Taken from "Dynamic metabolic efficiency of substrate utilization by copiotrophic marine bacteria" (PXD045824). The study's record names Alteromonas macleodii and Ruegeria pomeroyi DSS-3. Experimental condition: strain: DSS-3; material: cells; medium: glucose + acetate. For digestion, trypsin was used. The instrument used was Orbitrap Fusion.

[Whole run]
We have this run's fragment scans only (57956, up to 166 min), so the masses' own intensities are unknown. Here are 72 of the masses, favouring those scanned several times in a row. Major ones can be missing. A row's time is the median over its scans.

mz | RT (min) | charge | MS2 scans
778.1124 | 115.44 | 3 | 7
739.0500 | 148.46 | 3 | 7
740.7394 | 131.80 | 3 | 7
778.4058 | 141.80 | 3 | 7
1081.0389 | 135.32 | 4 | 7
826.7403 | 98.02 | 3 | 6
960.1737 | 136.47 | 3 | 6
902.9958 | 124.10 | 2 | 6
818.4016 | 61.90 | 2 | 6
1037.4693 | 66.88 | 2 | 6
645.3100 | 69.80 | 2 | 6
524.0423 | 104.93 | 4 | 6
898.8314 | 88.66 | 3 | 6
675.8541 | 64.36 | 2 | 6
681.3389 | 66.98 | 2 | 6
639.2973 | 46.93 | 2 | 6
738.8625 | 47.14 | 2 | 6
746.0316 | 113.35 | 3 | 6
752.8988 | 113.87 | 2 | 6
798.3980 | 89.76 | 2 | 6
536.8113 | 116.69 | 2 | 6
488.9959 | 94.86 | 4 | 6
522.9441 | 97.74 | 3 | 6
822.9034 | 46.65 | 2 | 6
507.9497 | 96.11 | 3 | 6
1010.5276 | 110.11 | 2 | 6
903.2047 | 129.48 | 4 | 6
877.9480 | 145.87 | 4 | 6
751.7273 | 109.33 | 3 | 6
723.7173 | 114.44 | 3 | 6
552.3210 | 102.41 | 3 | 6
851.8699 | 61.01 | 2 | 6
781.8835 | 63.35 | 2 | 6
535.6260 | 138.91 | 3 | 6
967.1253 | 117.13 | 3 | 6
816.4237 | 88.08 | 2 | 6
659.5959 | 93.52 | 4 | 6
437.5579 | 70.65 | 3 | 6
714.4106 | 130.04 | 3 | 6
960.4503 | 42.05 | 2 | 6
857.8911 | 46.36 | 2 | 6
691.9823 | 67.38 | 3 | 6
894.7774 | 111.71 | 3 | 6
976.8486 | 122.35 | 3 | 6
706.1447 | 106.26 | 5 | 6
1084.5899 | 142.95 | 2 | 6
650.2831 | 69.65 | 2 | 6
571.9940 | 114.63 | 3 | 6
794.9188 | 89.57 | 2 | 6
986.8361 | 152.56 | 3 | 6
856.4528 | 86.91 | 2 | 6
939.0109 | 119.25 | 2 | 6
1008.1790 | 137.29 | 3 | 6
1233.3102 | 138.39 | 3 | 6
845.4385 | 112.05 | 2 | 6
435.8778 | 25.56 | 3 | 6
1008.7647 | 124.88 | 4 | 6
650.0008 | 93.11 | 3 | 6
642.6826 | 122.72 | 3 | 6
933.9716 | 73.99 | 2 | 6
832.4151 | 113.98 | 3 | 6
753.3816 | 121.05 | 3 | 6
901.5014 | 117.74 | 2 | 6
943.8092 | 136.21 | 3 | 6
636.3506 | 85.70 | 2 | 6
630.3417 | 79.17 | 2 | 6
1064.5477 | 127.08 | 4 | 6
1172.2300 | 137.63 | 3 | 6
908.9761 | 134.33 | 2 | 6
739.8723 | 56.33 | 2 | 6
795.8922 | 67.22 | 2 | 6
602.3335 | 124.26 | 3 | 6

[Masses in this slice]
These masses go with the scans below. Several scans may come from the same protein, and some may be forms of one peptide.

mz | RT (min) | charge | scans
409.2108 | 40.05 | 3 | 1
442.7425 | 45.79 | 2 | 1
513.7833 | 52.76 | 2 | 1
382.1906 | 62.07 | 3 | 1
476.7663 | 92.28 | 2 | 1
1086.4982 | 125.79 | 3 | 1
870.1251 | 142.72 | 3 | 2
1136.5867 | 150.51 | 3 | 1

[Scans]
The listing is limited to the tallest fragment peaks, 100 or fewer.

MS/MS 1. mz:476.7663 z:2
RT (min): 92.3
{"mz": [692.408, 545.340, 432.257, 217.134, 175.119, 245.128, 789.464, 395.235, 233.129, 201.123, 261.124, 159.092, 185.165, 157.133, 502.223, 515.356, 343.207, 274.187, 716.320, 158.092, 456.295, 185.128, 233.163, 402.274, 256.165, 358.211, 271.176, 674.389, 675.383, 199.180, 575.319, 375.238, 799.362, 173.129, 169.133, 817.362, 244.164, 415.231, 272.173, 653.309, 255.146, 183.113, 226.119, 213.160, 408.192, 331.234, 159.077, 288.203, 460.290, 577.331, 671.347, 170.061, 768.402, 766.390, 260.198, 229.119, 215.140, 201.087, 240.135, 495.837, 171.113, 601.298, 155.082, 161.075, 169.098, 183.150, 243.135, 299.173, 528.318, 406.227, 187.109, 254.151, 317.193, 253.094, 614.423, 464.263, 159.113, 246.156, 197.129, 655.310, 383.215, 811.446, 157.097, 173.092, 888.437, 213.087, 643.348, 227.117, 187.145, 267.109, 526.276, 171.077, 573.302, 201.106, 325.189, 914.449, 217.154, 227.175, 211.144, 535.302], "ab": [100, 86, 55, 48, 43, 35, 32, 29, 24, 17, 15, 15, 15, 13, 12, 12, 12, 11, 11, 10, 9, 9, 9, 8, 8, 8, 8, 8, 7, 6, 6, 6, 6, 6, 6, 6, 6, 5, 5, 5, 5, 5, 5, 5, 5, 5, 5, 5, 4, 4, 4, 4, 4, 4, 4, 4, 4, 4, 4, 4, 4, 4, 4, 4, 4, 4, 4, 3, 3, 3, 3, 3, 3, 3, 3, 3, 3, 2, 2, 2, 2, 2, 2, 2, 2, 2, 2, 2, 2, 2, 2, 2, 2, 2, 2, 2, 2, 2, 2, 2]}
Ions assigned: 158.092 is y1-NH3; 171.113 is internal-LG; 173.129 is internal-SL-CO; 175.119 is y1; 183.113 is internal-SL-H2O; 201.123 is internal-SL; 217.134 is internal-PF-CO; 233.129 is a2; 245.128 is internal-PF; 261.124 is b2; 271.176 is y2-NH3; 288.203 is y2; 358.211 is y3-NH3; 375.238 is y3; 395.235 is y7++; 408.192 is b3; 415.231 is y4-NH3; 432.257 is y4; 528.318 is y5-NH3; 545.340 is y5; 675.383 is y6-NH3; 692.408 is y6; 789.464 is y7
Match: YPFLGSLR [99%]

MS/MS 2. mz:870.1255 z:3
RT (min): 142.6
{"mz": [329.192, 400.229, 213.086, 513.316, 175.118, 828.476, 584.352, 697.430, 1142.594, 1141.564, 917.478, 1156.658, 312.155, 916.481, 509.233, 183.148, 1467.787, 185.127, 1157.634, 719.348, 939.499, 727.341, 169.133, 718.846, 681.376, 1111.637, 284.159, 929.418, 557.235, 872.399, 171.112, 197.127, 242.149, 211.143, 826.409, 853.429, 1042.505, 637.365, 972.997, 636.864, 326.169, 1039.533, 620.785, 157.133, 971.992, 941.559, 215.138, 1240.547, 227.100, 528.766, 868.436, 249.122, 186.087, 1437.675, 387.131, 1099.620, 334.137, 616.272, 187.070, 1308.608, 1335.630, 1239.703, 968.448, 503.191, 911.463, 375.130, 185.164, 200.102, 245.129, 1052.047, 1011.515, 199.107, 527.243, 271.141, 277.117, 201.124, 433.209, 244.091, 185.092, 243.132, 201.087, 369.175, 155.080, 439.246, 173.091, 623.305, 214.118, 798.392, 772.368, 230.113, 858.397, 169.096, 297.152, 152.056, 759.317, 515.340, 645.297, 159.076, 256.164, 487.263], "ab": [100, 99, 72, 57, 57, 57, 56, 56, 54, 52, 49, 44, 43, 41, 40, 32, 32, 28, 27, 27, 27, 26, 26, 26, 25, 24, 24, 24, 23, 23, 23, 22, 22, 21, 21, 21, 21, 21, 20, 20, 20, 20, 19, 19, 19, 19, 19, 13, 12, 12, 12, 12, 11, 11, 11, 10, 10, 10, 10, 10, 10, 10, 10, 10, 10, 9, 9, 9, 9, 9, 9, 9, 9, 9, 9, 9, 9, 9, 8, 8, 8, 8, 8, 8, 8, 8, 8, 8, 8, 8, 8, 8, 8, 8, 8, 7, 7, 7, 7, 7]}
Ions assigned: 157.133 is a2; 175.118 is y1; 185.127 is b2; 214.118 is internal-VGG; 256.164 is internal-ALA; 312.155 is internal-VPD; 329.192 is y3; 369.175 is internal-PDVG; 387.131 is internal-PEC(+57.02); 400.229 is y4; 513.316 is y5; 527.243 is internal-PDVGGT; 557.235 is internal-PEC(+57.02)GI; 584.352 is y6; 697.430 is y7; 759.317 is b7; 828.476 is y8; 872.399 is b8; 929.418 is b9; 941.559 is y9; 1042.505 is b10; 1099.620 is y11; 1141.564 is b11; 1156.658 is y12; 1335.630 is b13-H2O; 1467.787 is y15
Match: IAMPEC(+57.02)GIGLVPDVGGTLMLALAPGR [99%]

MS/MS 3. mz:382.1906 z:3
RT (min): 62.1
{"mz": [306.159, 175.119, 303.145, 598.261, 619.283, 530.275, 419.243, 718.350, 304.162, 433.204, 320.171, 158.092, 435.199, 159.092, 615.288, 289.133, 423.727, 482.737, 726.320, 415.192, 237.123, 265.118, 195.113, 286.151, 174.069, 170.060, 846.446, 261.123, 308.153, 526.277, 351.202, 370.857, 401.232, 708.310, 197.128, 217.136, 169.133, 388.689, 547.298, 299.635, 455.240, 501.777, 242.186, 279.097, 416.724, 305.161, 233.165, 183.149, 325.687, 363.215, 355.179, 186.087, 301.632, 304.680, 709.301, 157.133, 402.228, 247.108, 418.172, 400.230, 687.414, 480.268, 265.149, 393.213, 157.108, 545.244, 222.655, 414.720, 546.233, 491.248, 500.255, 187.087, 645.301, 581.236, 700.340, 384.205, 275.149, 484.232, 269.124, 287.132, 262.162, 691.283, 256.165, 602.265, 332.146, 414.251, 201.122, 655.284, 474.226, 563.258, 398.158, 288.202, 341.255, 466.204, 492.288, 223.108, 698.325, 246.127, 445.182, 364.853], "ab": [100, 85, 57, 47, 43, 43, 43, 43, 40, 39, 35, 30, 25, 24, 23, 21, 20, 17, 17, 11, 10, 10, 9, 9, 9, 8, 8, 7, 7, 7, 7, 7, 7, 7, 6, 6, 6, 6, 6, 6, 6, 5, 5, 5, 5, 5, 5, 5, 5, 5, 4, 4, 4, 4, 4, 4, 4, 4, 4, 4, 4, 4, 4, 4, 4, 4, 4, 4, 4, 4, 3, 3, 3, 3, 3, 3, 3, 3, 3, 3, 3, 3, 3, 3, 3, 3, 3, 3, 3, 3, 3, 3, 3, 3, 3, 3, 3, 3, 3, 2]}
Ions assigned: 157.108 is y1-H2O; 158.092 is y1-NH3; 175.119 is y1; 279.097 is internal-YD; 289.133 is y2-NH3; 299.635 is b4++; 303.145 is b2-NH3; 306.159 is y2; 320.171 is b2; 401.232 is y3-H2O; 419.243 is y3; 435.199 is internal-RYD; 455.240 is a3; 466.204 is b3-NH3; 482.737 is y7-NH3++; 491.248 is y7++; 530.275 is y4-NH3; 547.298 is y4; 563.258 is internal-RYDQ; 581.236 is b4-NH3; 598.261 is b4; 645.301 is y5-NH3; 698.325 is a5; 708.310 is b5-H2O; 726.320 is b5
Match: YRYDQLMR [99%]
Apparently also in the isolation window: NALKVWEER, 3+, precursor 382.21. Ions: 186.087 is b2; 304.162 is y2; 433.204 is y3; 619.283 is y4; 718.350 is y5; 846.446 is y6

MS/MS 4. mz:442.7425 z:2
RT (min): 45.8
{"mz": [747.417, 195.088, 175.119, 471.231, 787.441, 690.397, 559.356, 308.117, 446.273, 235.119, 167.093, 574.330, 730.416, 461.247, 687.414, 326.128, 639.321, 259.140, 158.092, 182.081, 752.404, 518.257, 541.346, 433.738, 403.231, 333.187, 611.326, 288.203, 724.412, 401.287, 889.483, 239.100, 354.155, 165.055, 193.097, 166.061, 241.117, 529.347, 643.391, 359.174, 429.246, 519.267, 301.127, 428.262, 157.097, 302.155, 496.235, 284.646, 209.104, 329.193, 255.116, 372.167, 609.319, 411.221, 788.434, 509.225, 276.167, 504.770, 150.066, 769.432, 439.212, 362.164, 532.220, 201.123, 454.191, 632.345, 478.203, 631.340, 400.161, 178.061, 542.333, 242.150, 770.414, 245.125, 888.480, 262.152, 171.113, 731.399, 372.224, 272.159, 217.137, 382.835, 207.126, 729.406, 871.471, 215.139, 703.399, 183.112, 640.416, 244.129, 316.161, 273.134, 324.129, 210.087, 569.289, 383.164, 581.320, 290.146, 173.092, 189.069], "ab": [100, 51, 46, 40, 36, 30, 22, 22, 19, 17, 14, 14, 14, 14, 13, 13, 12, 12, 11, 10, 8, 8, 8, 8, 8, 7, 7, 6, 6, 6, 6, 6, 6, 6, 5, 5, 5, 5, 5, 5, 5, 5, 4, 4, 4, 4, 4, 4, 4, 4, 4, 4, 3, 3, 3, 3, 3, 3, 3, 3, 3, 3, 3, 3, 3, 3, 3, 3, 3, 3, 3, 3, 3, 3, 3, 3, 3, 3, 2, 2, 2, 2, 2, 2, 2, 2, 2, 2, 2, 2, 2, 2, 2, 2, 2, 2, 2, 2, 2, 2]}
Ions assigned: 158.092 is y1-NH3; 167.093 is a2; 171.113 is internal-IG; 175.119 is y1; 189.069 is internal-GM; 195.088 is b2; 215.139 is internal-LT; 259.140 is y2-NH3; 272.159 is internal-GLT; 276.167 is y2; 302.155 is internal-GMI; 308.117 is b3-H2O; 326.128 is b3; 359.174 is internal-GMIG; 372.224 is y3-NH3; 428.262 is y4-H2O; 429.246 is y4-NH3; 433.738 is parent-H2O++; 439.212 is b4; 446.273 is y4; 496.235 is b5; 541.346 is y5-H2O; 542.333 is y5-NH3; 559.356 is y5; 581.320 is a6; 609.319 is b6; 690.397 is y6; 729.406 is y7-H2O; 747.417 is y7
Match: HGMIGLTR [99%]
Apparently also in the isolation window: AKPHTGVIDLDR, 3+, precursor 441.25. Ions: 290.146 is y2; 403.231 is y3; 518.257 is y4; 631.340 is y5; 888.480 is y8

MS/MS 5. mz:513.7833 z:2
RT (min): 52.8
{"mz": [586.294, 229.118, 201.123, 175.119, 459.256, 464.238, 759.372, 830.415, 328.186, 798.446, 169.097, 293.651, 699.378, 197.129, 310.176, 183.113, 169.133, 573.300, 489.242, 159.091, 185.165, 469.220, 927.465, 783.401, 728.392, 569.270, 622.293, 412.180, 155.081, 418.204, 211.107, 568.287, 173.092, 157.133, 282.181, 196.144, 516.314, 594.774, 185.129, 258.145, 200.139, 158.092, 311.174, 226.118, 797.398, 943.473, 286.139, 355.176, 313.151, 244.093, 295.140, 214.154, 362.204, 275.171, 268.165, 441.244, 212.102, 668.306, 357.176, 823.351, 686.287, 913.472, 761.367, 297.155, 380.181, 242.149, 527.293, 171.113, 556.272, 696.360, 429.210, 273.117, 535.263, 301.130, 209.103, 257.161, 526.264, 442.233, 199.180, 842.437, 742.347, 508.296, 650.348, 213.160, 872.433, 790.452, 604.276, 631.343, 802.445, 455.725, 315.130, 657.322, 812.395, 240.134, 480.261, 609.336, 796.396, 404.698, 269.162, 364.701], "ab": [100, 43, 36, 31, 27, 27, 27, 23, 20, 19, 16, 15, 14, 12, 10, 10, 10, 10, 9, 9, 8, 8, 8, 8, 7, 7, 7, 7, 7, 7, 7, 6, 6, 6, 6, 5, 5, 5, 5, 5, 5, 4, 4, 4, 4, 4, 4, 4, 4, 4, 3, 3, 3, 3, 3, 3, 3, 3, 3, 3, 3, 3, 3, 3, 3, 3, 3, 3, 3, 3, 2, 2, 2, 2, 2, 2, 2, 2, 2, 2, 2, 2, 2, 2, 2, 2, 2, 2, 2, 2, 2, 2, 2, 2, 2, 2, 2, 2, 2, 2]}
Ions assigned: 158.092 is y1-NH3; 169.097 is internal-PA; 175.119 is y1; 185.165 is internal-VI-CO; 201.123 is a2; 211.107 is b2-H2O; 213.160 is internal-VI; 226.118 is internal-PAG; 229.118 is b2; 244.093 is internal-GAD; 273.117 is y2-NH3; 282.181 is internal-IPA; 293.651 is y6++; 297.155 is internal-PAGA; 310.176 is b3-H2O; 315.130 is internal-AGAD; 328.186 is b3; 412.180 is internal-PAGAD; 418.204 is y4; 489.242 is y5; 568.287 is y6-H2O; 569.270 is y6-NH3; 586.294 is y6; 699.378 is y7; 798.446 is y8
Match: EVVIPAGADR [99%]

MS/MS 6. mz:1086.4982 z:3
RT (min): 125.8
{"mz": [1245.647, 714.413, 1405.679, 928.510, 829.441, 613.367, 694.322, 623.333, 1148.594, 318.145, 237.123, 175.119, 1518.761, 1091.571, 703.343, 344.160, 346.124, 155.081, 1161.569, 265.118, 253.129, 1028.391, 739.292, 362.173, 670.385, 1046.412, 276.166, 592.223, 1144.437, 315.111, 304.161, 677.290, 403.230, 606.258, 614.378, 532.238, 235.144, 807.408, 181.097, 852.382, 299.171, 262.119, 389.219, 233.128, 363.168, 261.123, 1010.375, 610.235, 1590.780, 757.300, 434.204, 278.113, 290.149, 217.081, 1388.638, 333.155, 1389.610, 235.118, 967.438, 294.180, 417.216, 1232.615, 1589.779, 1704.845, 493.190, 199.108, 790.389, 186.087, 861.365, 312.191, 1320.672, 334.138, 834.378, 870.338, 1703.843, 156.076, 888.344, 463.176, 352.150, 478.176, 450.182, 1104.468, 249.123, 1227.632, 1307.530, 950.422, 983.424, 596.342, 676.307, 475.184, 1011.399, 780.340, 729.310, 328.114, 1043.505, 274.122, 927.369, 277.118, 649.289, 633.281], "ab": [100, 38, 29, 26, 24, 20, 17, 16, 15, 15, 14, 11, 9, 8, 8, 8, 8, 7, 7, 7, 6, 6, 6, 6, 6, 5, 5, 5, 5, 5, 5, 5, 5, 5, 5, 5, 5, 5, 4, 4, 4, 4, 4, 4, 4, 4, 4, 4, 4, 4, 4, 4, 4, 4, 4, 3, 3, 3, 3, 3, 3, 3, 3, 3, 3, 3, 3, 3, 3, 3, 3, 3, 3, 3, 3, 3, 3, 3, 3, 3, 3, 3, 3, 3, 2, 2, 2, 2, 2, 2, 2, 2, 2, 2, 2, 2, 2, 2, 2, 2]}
Ions assigned: 155.081 is internal-PG; 175.119 is y1; 181.097 is internal-TP-H2O; 186.087 is internal-NA; 199.108 is internal-TP; 217.081 is internal-SE; 233.128 is internal-PY-CO; 237.123 is a2; 249.123 is internal-TF; 261.123 is internal-PY; 262.119 is internal-FN; 265.118 is b2; 274.122 is internal-LC(+57.02); 277.118 is internal-EF; 294.180 is internal-TPI-H2O; 299.171 is internal-NAL; 304.161 is y2; 312.191 is internal-TPI; 315.111 is internal-C(+57.02)PG; 318.145 is internal-PGY; 328.114 is internal-SEE-H2O; 333.155 is internal-FNA; 334.138 is b3-H2O; 344.160 is internal-TPY-H2O; 346.124 is internal-SEE; 352.150 is b3; 362.173 is internal-TPY; 363.168 is internal-TFN; 403.230 is y3; 417.216 is internal-PGYV; 434.204 is internal-TFNA; 478.176 is internal-C(+57.02)PGY; 493.190 is internal-SEEF; 532.238 is internal-PGYVD; 592.223 is b5-H2O; 596.342 is y5-NH3; 610.235 is b5; 613.367 is y5; 623.333 is y11++; 694.322 is internal-PYTFNA; 703.343 is y12++; 714.413 is y6; 729.310 is a6; 739.292 is b6-H2O; 757.300 is b6; 829.441 is y7; 870.338 is b7-H2O; 888.344 is b7; 928.510 is y8; 1046.412 is b9; 1091.571 is y9; 1148.594 is y10; 1227.632 is y11-H2O; 1245.647 is y11; 1388.638 is y12-NH3; 1405.679 is y12; 1518.761 is y13; 1703.843 is y15; 1704.845 is y15 13C
Match: TYSEEFMGTPYTFNALC(+57.02)PGYVDTPIVER [99%]

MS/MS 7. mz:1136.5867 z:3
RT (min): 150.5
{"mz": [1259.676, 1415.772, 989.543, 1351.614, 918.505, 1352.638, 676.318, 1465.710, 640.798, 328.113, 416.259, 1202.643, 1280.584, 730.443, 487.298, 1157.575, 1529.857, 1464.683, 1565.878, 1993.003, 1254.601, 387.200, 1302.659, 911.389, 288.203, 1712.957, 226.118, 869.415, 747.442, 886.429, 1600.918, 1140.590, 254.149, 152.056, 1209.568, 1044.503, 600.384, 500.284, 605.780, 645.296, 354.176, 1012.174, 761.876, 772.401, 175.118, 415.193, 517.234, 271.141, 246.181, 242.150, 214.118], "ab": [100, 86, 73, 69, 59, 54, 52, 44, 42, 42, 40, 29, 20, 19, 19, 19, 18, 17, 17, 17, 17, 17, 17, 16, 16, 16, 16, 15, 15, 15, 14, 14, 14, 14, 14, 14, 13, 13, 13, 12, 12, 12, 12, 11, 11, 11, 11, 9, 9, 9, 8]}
Ions assigned: none
Match: unknown

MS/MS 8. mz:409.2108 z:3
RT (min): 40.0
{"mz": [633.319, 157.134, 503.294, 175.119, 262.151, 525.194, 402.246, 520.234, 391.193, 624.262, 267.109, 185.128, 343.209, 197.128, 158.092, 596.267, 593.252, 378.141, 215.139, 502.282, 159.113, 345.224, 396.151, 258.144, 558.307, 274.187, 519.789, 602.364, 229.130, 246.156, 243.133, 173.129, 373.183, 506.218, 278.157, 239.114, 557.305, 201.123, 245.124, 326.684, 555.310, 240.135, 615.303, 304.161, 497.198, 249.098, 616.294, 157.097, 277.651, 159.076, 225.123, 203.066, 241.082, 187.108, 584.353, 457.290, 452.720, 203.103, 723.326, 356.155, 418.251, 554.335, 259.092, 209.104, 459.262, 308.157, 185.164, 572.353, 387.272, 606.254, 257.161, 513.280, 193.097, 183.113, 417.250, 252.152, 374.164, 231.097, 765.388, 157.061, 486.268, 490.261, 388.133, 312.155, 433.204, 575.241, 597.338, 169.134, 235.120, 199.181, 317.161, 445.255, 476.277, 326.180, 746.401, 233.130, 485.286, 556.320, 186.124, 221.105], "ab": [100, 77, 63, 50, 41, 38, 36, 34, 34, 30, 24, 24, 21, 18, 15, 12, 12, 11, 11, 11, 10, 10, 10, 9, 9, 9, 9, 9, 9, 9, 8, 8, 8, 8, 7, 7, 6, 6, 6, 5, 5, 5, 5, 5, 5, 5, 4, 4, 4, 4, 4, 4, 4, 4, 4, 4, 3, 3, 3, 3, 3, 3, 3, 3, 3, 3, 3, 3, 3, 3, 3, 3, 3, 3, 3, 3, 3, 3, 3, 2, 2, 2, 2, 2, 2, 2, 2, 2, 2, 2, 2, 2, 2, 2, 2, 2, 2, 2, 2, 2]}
Ions assigned: 158.092 is y1-NH3; 175.119 is y1; 229.130 is y2-NH3; 239.114 is a2; 240.135 is internal-VTG-H2O; 246.156 is y2; 249.098 is b2-H2O; 252.152 is y5++; 258.144 is internal-VTG; 267.109 is b2; 345.224 is y3; 378.141 is b3-H2O; 388.133 is internal-EEE; 396.151 is b3; 402.246 is y4; 485.286 is y5-H2O; 486.268 is y5-NH3; 497.198 is a4; 503.294 is y5; 525.194 is b4; 584.353 is y6-H2O; 596.267 is a5; 602.364 is y6; 606.254 is b5-H2O; 624.262 is b5; 723.326 is b6
Match: HEEEVVTGVAR [99%]

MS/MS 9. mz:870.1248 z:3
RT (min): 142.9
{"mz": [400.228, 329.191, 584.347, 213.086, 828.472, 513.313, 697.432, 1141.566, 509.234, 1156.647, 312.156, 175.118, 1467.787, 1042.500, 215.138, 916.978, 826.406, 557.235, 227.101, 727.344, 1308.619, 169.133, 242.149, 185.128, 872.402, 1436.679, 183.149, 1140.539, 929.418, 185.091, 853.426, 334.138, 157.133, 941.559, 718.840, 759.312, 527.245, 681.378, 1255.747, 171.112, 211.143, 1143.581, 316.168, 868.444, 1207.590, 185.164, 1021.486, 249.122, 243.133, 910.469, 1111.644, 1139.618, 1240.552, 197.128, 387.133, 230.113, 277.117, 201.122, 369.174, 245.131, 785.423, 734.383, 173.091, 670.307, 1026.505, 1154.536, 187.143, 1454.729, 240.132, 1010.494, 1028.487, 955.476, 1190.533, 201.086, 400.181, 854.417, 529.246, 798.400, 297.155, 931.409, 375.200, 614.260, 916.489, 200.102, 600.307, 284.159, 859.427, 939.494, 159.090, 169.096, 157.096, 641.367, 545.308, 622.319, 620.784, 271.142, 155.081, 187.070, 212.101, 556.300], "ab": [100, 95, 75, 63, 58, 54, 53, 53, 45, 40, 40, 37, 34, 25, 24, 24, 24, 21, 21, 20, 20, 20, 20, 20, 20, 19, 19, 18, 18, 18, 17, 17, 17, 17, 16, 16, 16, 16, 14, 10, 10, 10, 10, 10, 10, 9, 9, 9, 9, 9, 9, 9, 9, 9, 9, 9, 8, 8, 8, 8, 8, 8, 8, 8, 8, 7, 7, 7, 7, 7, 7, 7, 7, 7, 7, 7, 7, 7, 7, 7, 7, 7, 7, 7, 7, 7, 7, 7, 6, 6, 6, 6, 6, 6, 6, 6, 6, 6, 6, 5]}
Same precursor as scan 2 and at about the same time. Shared peaks include that scan's y4, y5, y6, y7, y8, y9, y12 and y15.
Ions assigned: 155.081 is internal-PG; 157.096 is internal-VG; 157.133 is a2; 169.096 is internal-AP; 169.133 is internal-VP-CO; 171.112 is internal-GI; 175.118 is y1; 185.091 is internal-PD-CO; 185.128 is b2; 187.143 is internal-TL-CO; 197.128 is internal-VP; 213.086 is internal-PD; 215.138 is internal-TL; 227.101 is internal-PE; 245.131 is internal-LM; 312.156 is internal-VPD; 316.168 is b3; 329.191 is y3; 369.174 is internal-PDVG; 387.133 is internal-PEC(+57.02); 400.228 is y4; 513.313 is y5; 527.245 is internal-PDVGGT; 557.235 is internal-PEC(+57.02)GI; 584.347 is y6; 614.260 is internal-PEC(+57.02)GIG; 697.432 is y7; 759.312 is b7; 828.472 is y8; 872.402 is b8; 929.418 is b9; 941.559 is y9; 1042.500 is b10; 1139.618 is y12-NH3; 1141.566 is b11; 1156.647 is y12; 1467.787 is y15
Match: IAMPEC(+57.02)GIGLVPDVGGTLMLALAPGR [99%]

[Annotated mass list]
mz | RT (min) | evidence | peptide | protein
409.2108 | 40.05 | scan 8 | HEEEVVTGVAR | bdh-2
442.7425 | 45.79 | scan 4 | HGMIGLTR | bdh-2
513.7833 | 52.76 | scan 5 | EVVIPAGADR | nuoH
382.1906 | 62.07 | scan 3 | YRYDQLMR | nuoH
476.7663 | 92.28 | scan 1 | YPFLGSLR | nuoH
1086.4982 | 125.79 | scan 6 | TYSEEFMGTPYTFNALC(+57.02)PGYVDTPIVER | bdh-2
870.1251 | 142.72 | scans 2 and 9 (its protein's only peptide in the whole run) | IAMPEC(+57.02)GIGLVPDVGGTLMLALAPGR | 3-hydroxyisobutyryl-CoA hydrolase (Q5LRB7) (rests on one peptide)
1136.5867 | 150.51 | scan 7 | no label | -

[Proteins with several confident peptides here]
- Scans 1, 3 and 5: 3 peptides of NADH-quinone oxidoreductase subunit H (nuoH, Q5LPS7). These scans cover residues 72-81, 142-149 and 301-308 of its 345 residues.
- Scans 4, 6 and 8: 3 peptides of D-beta-hydroxybutyrate dehydrogenase (bdh-2, Q5LPM5). These scans cover residues 59-69 and 153-188 of its 250 residues.